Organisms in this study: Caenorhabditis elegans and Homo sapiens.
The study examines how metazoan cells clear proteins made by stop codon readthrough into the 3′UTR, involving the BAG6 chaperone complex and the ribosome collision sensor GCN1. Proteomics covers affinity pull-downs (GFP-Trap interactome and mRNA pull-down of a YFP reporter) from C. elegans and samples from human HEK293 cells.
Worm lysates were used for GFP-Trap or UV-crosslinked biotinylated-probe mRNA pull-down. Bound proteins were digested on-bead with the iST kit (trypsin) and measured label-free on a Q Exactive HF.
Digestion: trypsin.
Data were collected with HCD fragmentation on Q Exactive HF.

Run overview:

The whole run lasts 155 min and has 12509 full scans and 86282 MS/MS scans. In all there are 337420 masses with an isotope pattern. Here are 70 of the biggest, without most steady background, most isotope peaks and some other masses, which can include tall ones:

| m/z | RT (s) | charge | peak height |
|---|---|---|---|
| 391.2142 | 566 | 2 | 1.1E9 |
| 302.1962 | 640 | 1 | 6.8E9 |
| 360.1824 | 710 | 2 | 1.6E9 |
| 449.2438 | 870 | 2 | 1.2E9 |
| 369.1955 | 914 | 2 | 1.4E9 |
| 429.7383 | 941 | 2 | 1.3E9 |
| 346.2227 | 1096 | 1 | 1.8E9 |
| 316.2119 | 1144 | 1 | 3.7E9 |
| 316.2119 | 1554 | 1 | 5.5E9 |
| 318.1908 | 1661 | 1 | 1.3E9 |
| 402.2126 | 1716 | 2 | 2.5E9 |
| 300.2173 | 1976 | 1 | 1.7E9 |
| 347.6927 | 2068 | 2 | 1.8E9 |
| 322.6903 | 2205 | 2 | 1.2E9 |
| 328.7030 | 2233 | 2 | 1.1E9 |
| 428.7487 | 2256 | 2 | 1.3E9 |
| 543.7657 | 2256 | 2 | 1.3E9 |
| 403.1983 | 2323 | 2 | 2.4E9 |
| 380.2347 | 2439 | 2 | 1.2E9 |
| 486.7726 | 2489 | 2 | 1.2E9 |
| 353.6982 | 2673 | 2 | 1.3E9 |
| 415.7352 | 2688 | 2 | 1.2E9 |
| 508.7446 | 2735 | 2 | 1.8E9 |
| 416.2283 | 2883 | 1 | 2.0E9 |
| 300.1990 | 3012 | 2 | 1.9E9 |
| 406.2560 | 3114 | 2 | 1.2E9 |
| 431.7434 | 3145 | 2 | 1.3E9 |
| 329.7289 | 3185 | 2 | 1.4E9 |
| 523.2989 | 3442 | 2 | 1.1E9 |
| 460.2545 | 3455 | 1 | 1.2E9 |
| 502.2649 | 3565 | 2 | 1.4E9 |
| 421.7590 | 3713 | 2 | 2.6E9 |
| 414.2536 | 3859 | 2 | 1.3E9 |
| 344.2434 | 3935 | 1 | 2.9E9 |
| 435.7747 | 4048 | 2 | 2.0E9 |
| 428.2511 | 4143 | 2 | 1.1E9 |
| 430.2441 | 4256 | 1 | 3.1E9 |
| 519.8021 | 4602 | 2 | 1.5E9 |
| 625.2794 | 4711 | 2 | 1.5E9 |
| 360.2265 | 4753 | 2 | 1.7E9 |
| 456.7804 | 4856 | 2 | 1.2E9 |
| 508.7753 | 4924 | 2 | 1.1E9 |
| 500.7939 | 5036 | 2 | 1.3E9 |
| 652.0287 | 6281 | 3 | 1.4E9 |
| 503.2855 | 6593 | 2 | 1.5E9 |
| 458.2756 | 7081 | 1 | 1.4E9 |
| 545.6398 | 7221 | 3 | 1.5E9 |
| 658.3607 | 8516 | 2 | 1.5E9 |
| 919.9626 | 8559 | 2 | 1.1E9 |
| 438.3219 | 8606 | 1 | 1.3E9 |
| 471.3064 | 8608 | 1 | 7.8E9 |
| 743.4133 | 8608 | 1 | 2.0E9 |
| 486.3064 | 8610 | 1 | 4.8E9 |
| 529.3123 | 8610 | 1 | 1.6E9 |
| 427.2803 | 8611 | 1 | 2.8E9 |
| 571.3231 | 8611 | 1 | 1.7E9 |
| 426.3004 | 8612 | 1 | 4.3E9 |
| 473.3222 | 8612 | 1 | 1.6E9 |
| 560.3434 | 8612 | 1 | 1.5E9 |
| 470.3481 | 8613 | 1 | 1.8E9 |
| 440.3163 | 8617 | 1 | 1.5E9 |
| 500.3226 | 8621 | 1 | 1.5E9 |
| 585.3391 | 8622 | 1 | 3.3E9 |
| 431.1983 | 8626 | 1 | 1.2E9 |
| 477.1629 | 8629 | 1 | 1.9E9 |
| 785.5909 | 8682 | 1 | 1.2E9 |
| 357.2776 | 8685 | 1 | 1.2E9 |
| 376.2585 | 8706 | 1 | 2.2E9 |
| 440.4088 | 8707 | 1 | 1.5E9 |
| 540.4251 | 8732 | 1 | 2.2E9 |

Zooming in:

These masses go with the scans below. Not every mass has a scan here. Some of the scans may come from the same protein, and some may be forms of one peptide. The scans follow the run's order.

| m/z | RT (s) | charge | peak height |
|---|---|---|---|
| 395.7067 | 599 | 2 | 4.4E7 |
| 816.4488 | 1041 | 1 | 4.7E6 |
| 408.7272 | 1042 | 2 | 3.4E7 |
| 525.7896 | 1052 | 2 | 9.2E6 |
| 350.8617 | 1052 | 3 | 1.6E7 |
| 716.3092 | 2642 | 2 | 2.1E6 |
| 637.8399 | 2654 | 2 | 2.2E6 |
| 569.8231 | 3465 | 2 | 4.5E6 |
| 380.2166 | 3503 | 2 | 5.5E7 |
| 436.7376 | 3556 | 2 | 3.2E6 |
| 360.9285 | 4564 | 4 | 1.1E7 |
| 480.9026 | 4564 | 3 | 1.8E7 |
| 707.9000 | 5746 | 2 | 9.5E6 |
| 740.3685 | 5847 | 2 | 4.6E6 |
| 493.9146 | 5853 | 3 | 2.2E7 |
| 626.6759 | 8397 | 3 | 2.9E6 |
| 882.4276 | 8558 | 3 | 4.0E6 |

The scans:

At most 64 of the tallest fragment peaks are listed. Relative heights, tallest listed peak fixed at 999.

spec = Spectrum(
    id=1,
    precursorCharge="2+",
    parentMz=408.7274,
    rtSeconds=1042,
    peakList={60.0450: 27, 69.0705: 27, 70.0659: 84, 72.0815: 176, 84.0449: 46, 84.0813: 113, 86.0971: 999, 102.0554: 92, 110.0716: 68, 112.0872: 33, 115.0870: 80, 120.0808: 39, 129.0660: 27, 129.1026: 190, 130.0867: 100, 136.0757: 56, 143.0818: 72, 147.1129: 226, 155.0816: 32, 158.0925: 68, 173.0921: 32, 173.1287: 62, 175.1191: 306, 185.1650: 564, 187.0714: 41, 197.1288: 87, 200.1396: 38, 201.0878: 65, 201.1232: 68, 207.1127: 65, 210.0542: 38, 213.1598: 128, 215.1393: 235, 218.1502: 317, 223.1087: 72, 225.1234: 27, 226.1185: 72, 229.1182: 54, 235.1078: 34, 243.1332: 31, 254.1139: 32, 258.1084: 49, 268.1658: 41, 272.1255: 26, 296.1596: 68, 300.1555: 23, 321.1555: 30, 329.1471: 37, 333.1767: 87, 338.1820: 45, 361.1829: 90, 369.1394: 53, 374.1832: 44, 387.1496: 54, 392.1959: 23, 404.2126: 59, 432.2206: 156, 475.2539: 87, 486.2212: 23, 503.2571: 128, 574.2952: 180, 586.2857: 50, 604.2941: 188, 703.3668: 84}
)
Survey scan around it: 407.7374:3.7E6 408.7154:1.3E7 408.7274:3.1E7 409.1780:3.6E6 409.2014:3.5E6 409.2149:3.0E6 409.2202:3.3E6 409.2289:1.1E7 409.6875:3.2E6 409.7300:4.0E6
Annotation: {"imm(V)": 72.0815, "imm(E-H2O)": 84.0449, "imm(K-NH3)": 84.0813, "imm(L/I)": 86.0971, "imm(E)": 102.0554, "AA-CO internal": 115.0870, "y1-H2O": 129.1026, "y1-NH3": 130.0867, "AA internal": 143.0818, "y1": 147.1129, "EA-CO internal": 173.0921, "a2": 185.1650, "AD internal": 187.0714, "y2-H2O": 200.1396, "EA internal": 201.0878, "y2-NH3": 201.1232, "b2": 213.1598, "y2": 218.1502, "VE internal": 229.1182, "EAA-H2O internal": 254.1139, "AAD internal": 258.1084, "EAA internal": 272.1255, "VEA internal": 300.1555, "AADA internal": 329.1471, "y3": 333.1767, "EAAD internal": 387.1496, "y4": 404.2126, "y5": 475.2539, "y6-H2O": 586.2857, "y6": 604.2941, "y7": 703.3668}
Suggested sequence: IVEAADAK
Estimated probability: 0.99
From: Iron-sulfur clusters transporter ABCB7, mitochondrial (abtm-1, G4SRS5)

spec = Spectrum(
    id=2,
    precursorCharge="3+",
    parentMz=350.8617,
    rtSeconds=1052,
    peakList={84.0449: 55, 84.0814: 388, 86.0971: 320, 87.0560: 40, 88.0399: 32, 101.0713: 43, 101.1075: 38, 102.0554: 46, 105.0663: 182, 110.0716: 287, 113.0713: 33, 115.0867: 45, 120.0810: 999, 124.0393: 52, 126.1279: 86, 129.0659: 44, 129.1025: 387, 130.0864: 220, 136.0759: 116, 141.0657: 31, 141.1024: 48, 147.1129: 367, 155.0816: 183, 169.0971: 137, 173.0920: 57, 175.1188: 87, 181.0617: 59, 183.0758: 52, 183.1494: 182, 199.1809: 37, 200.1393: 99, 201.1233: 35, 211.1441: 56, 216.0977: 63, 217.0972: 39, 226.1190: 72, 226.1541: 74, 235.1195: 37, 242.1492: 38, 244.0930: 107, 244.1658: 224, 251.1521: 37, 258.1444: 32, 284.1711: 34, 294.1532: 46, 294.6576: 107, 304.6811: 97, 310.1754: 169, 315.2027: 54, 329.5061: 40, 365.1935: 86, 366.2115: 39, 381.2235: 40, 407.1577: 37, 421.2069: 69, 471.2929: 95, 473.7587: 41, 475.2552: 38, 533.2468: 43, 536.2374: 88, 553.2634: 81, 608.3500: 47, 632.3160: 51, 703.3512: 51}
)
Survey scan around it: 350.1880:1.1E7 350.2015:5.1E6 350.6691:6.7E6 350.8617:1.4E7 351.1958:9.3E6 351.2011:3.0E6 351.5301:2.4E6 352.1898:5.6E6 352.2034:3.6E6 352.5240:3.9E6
Annotation: {"imm(Q-NH3)": 84.0449, "imm(K-NH3)": 84.0814, "imm(L/I)": 86.0971, "imm(N)": 87.0560, "imm(Q)": 101.0713, "imm(K)": 101.1075, "imm(H)": 110.0716, "y1-H2O": 129.1025, "y1-NH3": 130.0864, "y1": 147.1129, "b2": 216.0977, "y2-H2O": 226.1541, "y2": 244.1658, "y6++": 304.6811, "y3": 315.2027, "NIH internal": 365.1935, "y5": 471.2929, "y9-NH3++": 473.7587, "y6": 608.3500}
Suggested sequence: SQNIHGVAPK
Estimated probability: 0.99
From: Iron-sulfur clusters transporter ABCB7, mitochondrial (abtm-1, G4SRS5)

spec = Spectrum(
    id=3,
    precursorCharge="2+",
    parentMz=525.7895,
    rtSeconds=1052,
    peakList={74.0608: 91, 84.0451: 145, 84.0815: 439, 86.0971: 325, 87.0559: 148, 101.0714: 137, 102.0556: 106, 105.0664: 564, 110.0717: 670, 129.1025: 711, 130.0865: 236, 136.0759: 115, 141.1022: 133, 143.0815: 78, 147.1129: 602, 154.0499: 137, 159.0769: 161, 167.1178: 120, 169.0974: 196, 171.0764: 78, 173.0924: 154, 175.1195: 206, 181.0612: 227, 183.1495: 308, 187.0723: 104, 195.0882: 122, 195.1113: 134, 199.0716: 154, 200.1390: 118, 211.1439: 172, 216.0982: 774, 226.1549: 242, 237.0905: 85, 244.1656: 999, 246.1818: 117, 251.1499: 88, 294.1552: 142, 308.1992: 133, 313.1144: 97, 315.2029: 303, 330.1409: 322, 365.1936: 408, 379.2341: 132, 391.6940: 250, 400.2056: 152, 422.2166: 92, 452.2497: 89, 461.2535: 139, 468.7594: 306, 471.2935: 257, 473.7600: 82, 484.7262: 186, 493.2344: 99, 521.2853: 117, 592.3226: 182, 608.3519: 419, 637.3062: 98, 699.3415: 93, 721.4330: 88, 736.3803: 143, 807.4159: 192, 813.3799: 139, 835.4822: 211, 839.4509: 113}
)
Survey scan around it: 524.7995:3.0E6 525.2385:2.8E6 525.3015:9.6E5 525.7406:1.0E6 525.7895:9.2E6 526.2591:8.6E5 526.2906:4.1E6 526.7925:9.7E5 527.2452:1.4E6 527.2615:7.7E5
Same neutral mass as scan 2, in a different charge state and at about the same time. Recurring here: scan 2's b2, y1, y2, y3, y5 and y6.
Annotation: {"imm(Q-NH3)": 84.0451, "imm(K-NH3)": 84.0815, "imm(L/I)": 86.0971, "imm(N)": 87.0559, "imm(Q)": 101.0714, "imm(H)": 110.0717, "y1-H2O": 129.1025, "y1-NH3": 130.0865, "AP-CO internal": 141.1022, "y1": 147.1129, "AP internal": 169.0974, "HG internal": 195.0882, "b2-NH3": 199.0716, "b2": 216.0982, "y2-H2O": 226.1549, "y2": 244.1656, "IH internal": 251.1499, "HGV internal": 294.1552, "b3-NH3": 313.1144, "y3": 315.2029, "b3": 330.1409, "NIH internal": 365.1936, "NIHG internal": 422.2166, "y5": 471.2935, "y9-NH3++": 473.7600, "y6": 608.3519, "b6": 637.3062, "y7": 721.4330, "b7": 736.3803, "b8": 807.4159, "y8": 835.4822}
Suggested sequence: SQNIHGVAPK
Estimated probability: 0.99
From: Iron-sulfur clusters transporter ABCB7, mitochondrial (abtm-1, G4SRS5)

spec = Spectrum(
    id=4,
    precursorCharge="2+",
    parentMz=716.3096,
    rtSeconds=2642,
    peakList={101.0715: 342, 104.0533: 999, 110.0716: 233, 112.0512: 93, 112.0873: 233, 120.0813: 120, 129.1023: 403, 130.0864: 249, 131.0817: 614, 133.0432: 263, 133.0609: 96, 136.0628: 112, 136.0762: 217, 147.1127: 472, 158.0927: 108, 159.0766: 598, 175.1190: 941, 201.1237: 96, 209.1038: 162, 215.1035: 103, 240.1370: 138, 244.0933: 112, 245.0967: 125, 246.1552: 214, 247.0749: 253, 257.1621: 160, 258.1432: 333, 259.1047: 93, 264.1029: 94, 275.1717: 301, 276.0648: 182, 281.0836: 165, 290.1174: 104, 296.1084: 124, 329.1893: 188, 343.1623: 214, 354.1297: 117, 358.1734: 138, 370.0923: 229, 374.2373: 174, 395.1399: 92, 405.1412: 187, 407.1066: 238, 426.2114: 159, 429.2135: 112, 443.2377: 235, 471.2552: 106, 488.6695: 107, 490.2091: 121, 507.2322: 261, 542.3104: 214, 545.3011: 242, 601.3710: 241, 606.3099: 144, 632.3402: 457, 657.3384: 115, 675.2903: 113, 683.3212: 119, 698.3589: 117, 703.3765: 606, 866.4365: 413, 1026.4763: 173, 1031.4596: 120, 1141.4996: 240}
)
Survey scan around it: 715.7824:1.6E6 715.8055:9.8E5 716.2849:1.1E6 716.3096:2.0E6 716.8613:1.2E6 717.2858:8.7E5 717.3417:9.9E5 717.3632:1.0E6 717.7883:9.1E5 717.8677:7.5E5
Annotation: {"imm(Q)": 101.0715, "imm(M)": 104.0533, "y1-H2O": 129.1023, "y1-NH3": 130.0864, "a2": 131.0817, "imm(C(cam))": 133.0432, "imm(Y)": 136.0762, "y1": 147.1127, "b2": 159.0766, "MD internal": 247.0749, "y2-H2O": 257.1621, "y2-NH3": 258.1432, "SGN internal": 259.1047, "y2": 275.1717, "DC(cam) internal": 276.0648, "b3": 290.1174, "SGNV internal": 358.1734, "y3": 374.2373, "C(cam)YA internal": 395.1399, "b4": 405.1412, "MDC(cam) internal": 407.1066, "y4-NH3": 471.2552, "y5": 545.3011, "y6": 632.3402, "y7": 703.3765, "y8": 866.4365, "y9": 1026.4763, "y10": 1141.4996}
Suggested sequence: SAMDC(cam)YASGNVQK at M+1
Estimated probability: 0.99
From: FERM domain-containing protein (tln-1, G5EGK1)

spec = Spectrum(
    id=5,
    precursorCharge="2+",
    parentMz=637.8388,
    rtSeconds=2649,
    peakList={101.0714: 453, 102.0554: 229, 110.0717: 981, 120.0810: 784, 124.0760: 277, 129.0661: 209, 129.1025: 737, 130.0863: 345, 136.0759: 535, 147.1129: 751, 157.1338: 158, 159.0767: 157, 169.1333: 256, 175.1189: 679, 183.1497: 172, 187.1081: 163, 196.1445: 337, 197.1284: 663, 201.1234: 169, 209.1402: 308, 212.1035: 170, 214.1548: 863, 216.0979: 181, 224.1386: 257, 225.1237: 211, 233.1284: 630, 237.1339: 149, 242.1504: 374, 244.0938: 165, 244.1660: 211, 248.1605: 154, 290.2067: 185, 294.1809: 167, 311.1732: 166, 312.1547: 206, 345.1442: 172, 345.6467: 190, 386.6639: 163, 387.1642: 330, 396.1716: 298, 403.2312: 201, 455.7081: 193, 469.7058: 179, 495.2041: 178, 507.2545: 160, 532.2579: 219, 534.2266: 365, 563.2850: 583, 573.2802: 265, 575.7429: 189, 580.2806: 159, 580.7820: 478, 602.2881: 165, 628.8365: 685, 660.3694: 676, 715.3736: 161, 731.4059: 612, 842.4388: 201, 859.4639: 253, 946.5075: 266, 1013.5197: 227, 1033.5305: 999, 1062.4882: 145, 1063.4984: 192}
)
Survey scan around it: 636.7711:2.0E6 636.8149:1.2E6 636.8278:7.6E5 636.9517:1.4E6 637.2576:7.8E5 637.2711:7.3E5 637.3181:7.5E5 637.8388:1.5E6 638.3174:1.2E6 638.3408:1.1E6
Annotation: {"a1": 101.0714, "imm(E)": 102.0554, "y1": 175.1189, "a2": 214.1548, "b2-H2O": 224.1386, "b2-NH3": 225.1237, "b2": 242.1504, "b3-H2O": 311.1732, "b3-NH3": 312.1547, "y3": 403.2312, "p-H2O++": 628.8365, "y6": 660.3694, "y7": 731.4059, "y8-NH3": 842.4388, "y8": 859.4639, "y10": 1033.5305}
Suggested sequence: QLSSQAGTVVER
Estimated probability: 0.99
From: FERM domain-containing protein (tln-1, G5EGK1)

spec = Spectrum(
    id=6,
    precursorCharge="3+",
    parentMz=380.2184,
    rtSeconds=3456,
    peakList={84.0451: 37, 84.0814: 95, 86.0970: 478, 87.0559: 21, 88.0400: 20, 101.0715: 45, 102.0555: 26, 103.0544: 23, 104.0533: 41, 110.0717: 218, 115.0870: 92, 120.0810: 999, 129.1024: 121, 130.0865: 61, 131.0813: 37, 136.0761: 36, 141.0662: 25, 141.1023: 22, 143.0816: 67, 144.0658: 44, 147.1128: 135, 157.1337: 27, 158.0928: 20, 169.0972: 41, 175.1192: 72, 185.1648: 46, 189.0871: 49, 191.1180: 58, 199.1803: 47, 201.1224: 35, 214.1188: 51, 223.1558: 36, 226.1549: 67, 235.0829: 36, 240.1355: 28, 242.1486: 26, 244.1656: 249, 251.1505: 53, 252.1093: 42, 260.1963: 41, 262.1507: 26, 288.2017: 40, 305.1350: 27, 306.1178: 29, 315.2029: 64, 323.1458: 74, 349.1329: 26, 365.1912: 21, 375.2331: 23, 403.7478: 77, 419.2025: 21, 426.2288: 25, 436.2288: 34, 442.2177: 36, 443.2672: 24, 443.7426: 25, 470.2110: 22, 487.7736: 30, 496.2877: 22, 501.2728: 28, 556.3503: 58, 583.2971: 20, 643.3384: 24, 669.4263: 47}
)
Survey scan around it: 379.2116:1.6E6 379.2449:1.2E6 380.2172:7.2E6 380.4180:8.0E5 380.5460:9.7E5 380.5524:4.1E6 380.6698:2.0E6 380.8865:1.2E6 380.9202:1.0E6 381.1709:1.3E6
Annotation: {"imm(Q-NH3)": 84.0451, "imm(K-NH3)": 84.0814, "imm(L/I)": 86.0970, "imm(N)": 87.0559, "imm(Q)": 101.0715, "imm(H)": 110.0717, "imm(F)": 120.0810, "y1-H2O": 129.1024, "y1-NH3": 130.0865, "AP-CO internal": 141.1023, "y1": 147.1128, "AP internal": 169.0972, "a2": 191.1180, "HL-CO internal": 223.1558, "y2-H2O": 226.1549, "IQ internal": 242.1486, "y2": 244.1656, "HL internal": 251.1505, "NH internal": 252.1093, "y3": 315.2029, "ANH internal": 323.1458, "NHL internal": 365.1912, "y7++": 403.7478, "y4-NH3": 426.2288, "ANHL internal": 436.2288, "a4": 442.2177, "y4": 443.2672, "b4": 470.2110, "y9++": 496.2877, "y5": 556.3503, "b5": 583.2971, "y6": 669.4263}
Suggested sequence: FANHLIQAPK
Estimated probability: 0.99
From: CUB_2 domain-containing protein (C49C3.9, Q9XUF6)

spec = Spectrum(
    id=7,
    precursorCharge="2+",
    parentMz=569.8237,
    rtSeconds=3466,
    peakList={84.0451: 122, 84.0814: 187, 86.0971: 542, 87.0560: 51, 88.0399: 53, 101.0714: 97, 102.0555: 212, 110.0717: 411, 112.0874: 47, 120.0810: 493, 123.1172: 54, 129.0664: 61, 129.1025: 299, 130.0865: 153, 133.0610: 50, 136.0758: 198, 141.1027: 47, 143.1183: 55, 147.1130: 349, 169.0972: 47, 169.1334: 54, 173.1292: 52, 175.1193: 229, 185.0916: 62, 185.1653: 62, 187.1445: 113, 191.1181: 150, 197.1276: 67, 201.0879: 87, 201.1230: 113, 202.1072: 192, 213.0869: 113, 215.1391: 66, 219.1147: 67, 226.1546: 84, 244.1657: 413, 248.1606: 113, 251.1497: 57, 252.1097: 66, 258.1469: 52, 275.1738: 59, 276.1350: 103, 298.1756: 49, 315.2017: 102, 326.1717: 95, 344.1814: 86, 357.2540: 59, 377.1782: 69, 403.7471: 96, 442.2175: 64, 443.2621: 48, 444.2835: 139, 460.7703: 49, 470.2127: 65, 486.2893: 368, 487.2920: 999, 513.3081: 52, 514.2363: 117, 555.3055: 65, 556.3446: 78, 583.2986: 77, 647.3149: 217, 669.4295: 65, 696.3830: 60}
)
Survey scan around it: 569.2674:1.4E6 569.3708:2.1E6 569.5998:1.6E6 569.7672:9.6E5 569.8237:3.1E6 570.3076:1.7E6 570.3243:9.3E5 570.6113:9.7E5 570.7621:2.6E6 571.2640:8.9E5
Same neutral mass as scan 6, at another charge and at about the same time. The peaks in common include scan 6's b5, y1, y2, y3, y4, y5, y6 and y7++.
Annotation: {"imm(Q-NH3)": 84.0451, "imm(K-NH3)": 84.0814, "imm(L/I)": 86.0971, "imm(N)": 87.0560, "imm(Q)": 101.0714, "imm(H)": 110.0717, "imm(F)": 120.0810, "y1-H2O": 129.1025, "y1-NH3": 130.0865, "y1": 147.1130, "a2": 191.1181, "b2": 219.1147, "y2-H2O": 226.1546, "y2": 244.1657, "y3-NH3": 298.1756, "y3": 315.2017, "y7++": 403.7471, "a4": 442.2175, "y4": 443.2621, "y8++": 460.7703, "b4": 470.2127, "a5": 555.3055, "y5": 556.3446, "b5": 583.2986, "y6": 669.4295, "b6": 696.3830}
Suggested sequence: FANHLIQAPK
Estimated probability: 0.99
From: CUB_2 domain-containing protein (C49C3.9, Q9XUF6)

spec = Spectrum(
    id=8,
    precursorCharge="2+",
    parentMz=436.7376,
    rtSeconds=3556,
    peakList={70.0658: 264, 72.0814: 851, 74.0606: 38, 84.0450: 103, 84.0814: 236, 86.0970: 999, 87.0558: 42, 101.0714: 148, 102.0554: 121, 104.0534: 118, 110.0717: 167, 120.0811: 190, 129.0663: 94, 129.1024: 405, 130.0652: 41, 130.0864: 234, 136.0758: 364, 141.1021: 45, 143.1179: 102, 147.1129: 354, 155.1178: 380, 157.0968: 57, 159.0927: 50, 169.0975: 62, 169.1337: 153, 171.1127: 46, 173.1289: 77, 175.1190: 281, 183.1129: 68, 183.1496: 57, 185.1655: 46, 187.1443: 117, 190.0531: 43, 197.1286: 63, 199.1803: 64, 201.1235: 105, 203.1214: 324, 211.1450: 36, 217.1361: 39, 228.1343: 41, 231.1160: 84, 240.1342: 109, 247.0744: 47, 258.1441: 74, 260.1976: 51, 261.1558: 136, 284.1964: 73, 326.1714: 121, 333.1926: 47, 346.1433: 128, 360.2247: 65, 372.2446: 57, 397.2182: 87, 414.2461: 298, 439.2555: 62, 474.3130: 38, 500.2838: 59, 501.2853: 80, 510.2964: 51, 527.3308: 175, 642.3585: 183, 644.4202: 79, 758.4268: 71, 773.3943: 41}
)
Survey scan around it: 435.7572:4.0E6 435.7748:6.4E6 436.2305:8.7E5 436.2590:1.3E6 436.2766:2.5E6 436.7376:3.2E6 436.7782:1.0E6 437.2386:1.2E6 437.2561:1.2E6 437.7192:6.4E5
Annotation: {"imm(P)": 70.0658, "imm(V)": 72.0814, "imm(L/I)": 86.0970, "imm(M)": 104.0534, "PA-CO internal": 141.1021, "PA internal": 169.0975, "y1": 175.1190, "IP-CO internal": 183.1496, "a2": 203.1214, "IP internal": 211.1450, "b2": 231.1160, "PAA internal": 240.1342, "MD internal": 247.0744, "DIP internal": 326.1714, "b3": 346.1433, "y4-NH3": 397.2182, "y4": 414.2461, "y5": 527.3308, "y6": 642.3585, "y7": 773.3943}
Suggested sequence: VMDIPAAR
Estimated probability: 0.95
From: [acyl-carrier-protein] S-malonyltransferase (mcat-1, Q8ITY6)

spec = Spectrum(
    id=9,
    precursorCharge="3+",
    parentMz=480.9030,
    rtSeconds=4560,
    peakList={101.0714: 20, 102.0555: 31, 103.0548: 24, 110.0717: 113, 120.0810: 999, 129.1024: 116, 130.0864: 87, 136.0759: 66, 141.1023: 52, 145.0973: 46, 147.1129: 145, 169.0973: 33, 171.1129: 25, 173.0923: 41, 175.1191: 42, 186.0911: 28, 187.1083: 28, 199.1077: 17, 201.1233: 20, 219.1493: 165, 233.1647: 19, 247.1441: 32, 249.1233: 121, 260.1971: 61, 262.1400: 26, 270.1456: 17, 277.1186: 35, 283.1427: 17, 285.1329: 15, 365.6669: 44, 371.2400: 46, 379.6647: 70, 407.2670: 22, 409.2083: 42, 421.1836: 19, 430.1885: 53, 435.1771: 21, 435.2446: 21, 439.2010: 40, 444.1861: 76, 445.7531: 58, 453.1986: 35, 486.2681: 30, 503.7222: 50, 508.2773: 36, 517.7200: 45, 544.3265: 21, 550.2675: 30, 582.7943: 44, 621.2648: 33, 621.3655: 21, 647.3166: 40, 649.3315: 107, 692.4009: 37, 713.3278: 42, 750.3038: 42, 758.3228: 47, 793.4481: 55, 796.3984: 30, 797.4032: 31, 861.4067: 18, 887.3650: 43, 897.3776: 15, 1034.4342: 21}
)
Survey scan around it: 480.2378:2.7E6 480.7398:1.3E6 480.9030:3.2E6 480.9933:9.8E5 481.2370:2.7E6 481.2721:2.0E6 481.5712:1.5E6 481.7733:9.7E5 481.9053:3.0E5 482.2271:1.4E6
Annotation: {"imm(E)": 102.0555, "imm(H)": 110.0717, "imm(F)": 120.0810, "y1-H2O": 129.1024, "y1-NH3": 130.0864, "imm(Y)": 136.0759, "y1": 147.1129, "a2": 249.1233, "y2": 260.1971, "b2": 277.1186, "HF internal": 285.1329, "y3": 407.2670, "b8++": 517.7200, "y4": 544.3265, "y9++": 582.7943, "y10++": 647.3166, "b7": 897.3776, "b8": 1034.4342}
Suggested sequence: FEADRYDHFLK
Estimated probability: 0.99
From: Iron-sulfur clusters transporter ABCB7, mitochondrial (abtm-1, G4SRS5)
Probably mixed in: APTAIVFDK, charge 2, m/z 481.27; its peaks: b2 169.0973, y2 262.1400, b3 270.1456, y3 409.2083, y4 508.2773, y5 621.3655, y6 692.4009, y7 793.4481

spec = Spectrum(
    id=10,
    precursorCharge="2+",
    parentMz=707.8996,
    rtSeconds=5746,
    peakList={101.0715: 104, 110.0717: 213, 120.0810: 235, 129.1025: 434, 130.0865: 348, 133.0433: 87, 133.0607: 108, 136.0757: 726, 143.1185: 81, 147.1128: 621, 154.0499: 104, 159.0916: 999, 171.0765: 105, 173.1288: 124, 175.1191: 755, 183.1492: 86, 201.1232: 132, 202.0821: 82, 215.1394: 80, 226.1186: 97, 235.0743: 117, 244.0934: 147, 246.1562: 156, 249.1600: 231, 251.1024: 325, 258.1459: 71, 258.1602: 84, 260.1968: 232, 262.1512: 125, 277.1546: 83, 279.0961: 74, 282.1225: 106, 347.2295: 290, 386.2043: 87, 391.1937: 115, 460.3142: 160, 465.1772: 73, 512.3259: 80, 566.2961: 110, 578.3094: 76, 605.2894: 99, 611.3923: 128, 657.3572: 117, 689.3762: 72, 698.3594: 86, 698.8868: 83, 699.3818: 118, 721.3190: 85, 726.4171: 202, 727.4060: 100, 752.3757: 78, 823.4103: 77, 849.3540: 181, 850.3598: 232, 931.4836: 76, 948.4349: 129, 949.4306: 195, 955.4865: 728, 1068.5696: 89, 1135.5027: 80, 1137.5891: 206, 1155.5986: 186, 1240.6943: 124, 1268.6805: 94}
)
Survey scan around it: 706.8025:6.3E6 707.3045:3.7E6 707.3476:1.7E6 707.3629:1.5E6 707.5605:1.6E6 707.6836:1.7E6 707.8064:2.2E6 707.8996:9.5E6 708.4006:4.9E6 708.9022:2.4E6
Annotation: {"y1-H2O": 129.1025, "y1-NH3": 130.0865, "y1": 147.1128, "y2": 260.1968, "y3": 347.2295, "y4": 460.3142, "b4": 512.3259, "b10++": 578.3094, "b5": 611.3923, "y6": 689.3762, "p-H2O++": 698.8868, "p-NH3++": 699.3818, "b6": 726.4171, "b8": 955.4865, "b9": 1068.5696, "b10-H2O": 1137.5891, "b10": 1155.5986, "y11-H2O": 1240.6943, "b11": 1268.6805}
Suggested sequence: RLEIVDNDISLK
Estimated probability: 0.99
From: Iron-sulfur clusters transporter ABCB7, mitochondrial (abtm-1, G4SRS5)
Probably mixed in: DYWVEDVDESR, charge 2, m/z 706.80; its peaks: y1 175.1191, y2 262.1512, b2 279.0961, y3 391.1937, b3 465.1772, y5 605.2894, y7 849.3540, y8 948.4349

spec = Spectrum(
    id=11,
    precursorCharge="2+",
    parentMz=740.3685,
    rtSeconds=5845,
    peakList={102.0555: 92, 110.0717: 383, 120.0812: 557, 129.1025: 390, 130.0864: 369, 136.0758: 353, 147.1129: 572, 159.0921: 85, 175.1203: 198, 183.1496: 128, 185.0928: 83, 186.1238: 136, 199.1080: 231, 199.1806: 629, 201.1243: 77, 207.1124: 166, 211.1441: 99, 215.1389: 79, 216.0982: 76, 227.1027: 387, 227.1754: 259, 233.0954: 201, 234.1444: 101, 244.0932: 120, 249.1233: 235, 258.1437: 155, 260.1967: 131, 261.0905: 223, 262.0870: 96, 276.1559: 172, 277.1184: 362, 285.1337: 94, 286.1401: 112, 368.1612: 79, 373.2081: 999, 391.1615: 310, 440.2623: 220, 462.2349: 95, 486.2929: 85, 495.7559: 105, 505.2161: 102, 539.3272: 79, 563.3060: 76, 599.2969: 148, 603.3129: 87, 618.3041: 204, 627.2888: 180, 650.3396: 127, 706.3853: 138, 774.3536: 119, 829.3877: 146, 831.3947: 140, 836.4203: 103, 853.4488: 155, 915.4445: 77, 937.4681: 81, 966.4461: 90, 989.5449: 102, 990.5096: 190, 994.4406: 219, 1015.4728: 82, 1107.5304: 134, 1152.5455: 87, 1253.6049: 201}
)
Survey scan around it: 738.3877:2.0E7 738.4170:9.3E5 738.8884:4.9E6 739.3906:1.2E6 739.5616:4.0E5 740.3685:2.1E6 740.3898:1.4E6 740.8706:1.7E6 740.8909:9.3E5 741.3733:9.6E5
Annotation: {"imm(E)": 102.0555, "imm(H)": 110.0717, "imm(F)": 120.0812, "y1-H2O": 129.1025, "y1-NH3": 130.0864, "imm(Y)": 136.0758, "y1": 147.1129, "LP-CO internal": 183.1496, "PE-CO internal": 199.1080, "LP internal": 211.1441, "EN-CO internal": 216.0982, "PE internal": 227.1027, "EN internal": 244.0932, "a2": 249.1233, "y2-H2O": 258.1437, "y2": 276.1559, "b2": 277.1184, "HF internal": 285.1337, "FGY internal": 368.1612, "y3": 373.2081, "b3": 391.1615, "y4": 486.2929, "y8++": 495.7559, "HFGY internal": 505.2161, "a5": 599.2969, "b5": 627.2888, "b6": 774.3536, "y7-NH3": 836.4203, "y7": 853.4488, "a8": 966.4461, "y8": 990.5096, "b8": 994.4406, "b9": 1107.5304}
Suggested sequence: FENVHFGYLPEK
Estimated probability: 0.99
From: Iron-sulfur clusters transporter ABCB7, mitochondrial (abtm-1, G4SRS5)

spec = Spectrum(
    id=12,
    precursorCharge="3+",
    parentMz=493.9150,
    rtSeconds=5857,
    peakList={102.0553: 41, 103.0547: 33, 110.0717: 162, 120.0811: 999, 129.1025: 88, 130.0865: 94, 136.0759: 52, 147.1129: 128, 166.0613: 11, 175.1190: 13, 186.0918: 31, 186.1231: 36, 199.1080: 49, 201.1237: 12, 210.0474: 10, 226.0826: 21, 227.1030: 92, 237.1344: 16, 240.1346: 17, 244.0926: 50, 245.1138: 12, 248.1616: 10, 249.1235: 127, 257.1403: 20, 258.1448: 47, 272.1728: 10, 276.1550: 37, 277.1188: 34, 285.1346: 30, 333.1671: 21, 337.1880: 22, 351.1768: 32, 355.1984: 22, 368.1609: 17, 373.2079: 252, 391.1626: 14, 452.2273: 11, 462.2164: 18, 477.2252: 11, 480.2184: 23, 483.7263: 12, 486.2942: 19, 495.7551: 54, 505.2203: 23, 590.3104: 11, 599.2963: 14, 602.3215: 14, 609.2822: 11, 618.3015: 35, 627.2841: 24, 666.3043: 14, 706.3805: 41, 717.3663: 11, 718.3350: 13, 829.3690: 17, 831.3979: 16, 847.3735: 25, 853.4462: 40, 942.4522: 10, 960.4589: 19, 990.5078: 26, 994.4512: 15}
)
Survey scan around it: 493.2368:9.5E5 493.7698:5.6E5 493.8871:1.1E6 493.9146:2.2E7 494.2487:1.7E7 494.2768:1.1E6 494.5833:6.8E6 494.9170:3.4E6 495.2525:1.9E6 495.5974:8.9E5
Same neutral mass as scan 11, at another charge and at about the same time. The peaks in common include that scan's b8, y1, y2, y3, y4, y7, y8 and y8++.
Annotation: {"imm(E)": 102.0553, "imm(H)": 110.0717, "imm(F)": 120.0811, "y1-H2O": 129.1025, "y1-NH3": 130.0865, "imm(Y)": 136.0759, "y1": 147.1129, "PE-CO internal": 199.1080, "EN-H2O internal": 226.0826, "PE internal": 227.1030, "VH internal": 237.1344, "EN internal": 244.0926, "a2": 249.1235, "HF-CO internal": 257.1403, "y2-H2O": 258.1448, "y2": 276.1550, "b2": 277.1188, "HF internal": 285.1346, "NVH internal": 351.1768, "y3-H2O": 355.1984, "FGY internal": 368.1609, "y3": 373.2079, "b3": 391.1626, "ENVH internal": 480.2184, "y4": 486.2942, "y8++": 495.7551, "HFGY internal": 505.2203, "a5": 599.2963, "y10++": 602.3215, "b5-H2O": 609.2822, "b5": 627.2841, "y6": 706.3805, "y7": 853.4462, "y8": 990.5078, "b8": 994.4512}
Suggested sequence: FENVHFGYLPEK
Estimated probability: 0.99
From: Iron-sulfur clusters transporter ABCB7, mitochondrial (abtm-1, G4SRS5)

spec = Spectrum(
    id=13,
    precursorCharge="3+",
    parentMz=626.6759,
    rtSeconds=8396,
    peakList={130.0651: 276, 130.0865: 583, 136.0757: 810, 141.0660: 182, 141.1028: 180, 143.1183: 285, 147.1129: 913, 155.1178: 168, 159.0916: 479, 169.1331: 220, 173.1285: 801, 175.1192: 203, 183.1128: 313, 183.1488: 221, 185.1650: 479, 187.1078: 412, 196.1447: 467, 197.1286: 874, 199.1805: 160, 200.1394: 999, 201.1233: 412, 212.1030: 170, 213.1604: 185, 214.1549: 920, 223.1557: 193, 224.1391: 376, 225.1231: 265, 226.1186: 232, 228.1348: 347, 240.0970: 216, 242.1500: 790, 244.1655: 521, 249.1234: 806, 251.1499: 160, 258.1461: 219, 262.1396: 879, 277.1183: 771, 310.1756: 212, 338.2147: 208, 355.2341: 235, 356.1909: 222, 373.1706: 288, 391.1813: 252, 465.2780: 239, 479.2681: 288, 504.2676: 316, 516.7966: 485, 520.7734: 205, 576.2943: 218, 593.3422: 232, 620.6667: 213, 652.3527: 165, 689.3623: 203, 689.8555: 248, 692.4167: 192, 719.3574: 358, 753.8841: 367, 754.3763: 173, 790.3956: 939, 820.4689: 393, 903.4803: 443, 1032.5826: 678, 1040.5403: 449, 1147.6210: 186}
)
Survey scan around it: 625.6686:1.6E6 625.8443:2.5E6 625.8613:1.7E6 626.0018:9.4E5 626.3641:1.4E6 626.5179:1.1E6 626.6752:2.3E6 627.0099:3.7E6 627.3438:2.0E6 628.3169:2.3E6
Annotation: {"y1-NH3": 130.0865, "y1": 147.1129, "QV-CO internal": 200.1394, "a2": 214.1549, "HI-CO internal": 223.1557, "b2-H2O": 224.1391, "b2-NH3": 225.1231, "QV internal": 228.1348, "b2": 242.1500, "HI internal": 251.1499, "y2": 262.1396, "b3": 355.2341, "QQV internal": 356.1909, "y3-H2O": 373.1706, "y3": 391.1813, "b4-H2O": 465.2780, "b8-H2O++": 479.2681, "y4": 504.2676, "y9++": 520.7734, "y10-NH3++": 576.2943, "b5-H2O": 593.3422, "p-H2O+++": 620.6667, "y12-H2O++": 689.3623, "y12-NH3++": 689.8555, "y6": 719.3574, "y13-NH3++": 753.8841, "y7": 790.3956, "b7-H2O": 820.4689, "y8": 903.4803, "y9": 1040.5403}
Suggested sequence: QLLQQVQHIASQLEDK
Estimated probability: 0.99
From: FERM domain-containing protein (tln-1, G5EGK1)

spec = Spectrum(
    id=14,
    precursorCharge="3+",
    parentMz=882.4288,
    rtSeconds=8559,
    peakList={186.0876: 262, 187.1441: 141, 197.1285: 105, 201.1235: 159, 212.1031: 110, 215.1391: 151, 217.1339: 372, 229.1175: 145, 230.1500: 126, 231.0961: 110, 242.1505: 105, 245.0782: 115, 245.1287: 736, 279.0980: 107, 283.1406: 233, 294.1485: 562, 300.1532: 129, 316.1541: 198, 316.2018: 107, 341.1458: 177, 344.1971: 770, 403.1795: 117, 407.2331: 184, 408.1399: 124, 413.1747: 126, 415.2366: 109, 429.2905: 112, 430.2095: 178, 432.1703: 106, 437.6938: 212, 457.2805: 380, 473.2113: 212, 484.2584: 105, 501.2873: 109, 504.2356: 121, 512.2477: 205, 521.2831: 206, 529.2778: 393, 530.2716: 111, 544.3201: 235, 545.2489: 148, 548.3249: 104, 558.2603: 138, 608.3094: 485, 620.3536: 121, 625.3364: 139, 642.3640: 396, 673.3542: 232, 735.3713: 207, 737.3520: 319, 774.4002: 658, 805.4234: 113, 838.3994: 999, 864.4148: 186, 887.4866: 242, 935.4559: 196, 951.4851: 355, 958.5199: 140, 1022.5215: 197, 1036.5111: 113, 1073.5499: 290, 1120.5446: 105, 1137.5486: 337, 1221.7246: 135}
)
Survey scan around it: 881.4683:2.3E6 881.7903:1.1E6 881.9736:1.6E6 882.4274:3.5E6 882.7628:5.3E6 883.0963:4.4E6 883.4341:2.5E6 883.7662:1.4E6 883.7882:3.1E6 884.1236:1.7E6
Annotation: {"b2": 186.0876, "y2-CH4SO": 230.1500, "b3": 283.1406, "y2": 294.1485, "PFV internal": 344.1971, "y3": 407.2331, "YDE internal": 408.1399, "APFV internal": 415.2366, "b4": 430.2095, "TESN internal": 432.1703, "y4-CH4SO": 457.2805, "b5-NH3": 512.2477, "b5": 529.2778, "y5": 608.3094, "b6-NH3": 625.3364, "b6": 642.3640, "y6-CH4SO": 673.3542, "PFVIYD internal": 735.3713, "y6": 737.3520, "y7-CH4SO": 774.4002, "b7": 805.4234, "y7": 838.3994, "y8-CH4SO": 887.4866, "y8": 951.4851, "y9-CH4SO": 958.5199, "y9": 1022.5215, "y10-CH4SO": 1073.5499, "y10": 1137.5486}
Suggested sequence: NAPFVIYDEATSSLDAITESNIM(ox)K
Estimated probability: 0.99
From: Iron-sulfur clusters transporter ABCB7, mitochondrial (abtm-1, G4SRS5)

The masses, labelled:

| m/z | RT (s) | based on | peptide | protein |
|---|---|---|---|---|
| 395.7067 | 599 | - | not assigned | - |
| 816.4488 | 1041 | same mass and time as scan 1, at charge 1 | IVEAADAK | abtm-1 |
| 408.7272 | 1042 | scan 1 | IVEAADAK | abtm-1 |
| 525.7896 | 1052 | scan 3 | SQNIHGVAPK | abtm-1 |
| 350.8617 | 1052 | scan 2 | SQNIHGVAPK | abtm-1 |
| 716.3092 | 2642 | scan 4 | SAMDC(cam)YASGNVQK at M+1 | tln-1 |
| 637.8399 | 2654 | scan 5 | QLSSQAGTVVER | tln-1 |
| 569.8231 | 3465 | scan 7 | FANHLIQAPK | C49C3.9 |
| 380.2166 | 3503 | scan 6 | FANHLIQAPK | C49C3.9 |
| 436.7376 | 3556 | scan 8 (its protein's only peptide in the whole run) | VMDIPAAR | mcat-1 (rests on one peptide) |
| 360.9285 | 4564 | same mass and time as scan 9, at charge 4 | FEADRYDHFLK | abtm-1 |
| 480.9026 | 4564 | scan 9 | FEADRYDHFLK | abtm-1 |
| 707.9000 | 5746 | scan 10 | RLEIVDNDISLK | abtm-1 |
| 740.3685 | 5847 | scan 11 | FENVHFGYLPEK | abtm-1 |
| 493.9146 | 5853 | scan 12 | FENVHFGYLPEK | abtm-1 |
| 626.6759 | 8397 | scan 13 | QLLQQVQHIASQLEDK | tln-1 |
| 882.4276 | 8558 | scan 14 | NAPFVIYDEATSSLDAITESNIM(ox)K | abtm-1 |

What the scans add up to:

- Scans 1, 2, 3, 9, 10, 11, 12 and 14: 6 peptides of Iron-sulfur clusters transporter ABCB7, mitochondrial (abtm-1, G4SRS5). These scans cover residues 314-324, 417-448, 589-612 and 669-678 of its 704 residues.
- Scans 4, 5 and 13: 3 peptides of FERM domain-containing protein (tln-1, G5EGK1). These scans cover residues 1691-1703, 1711-1726 and 1960-1971 of its 2553 residues.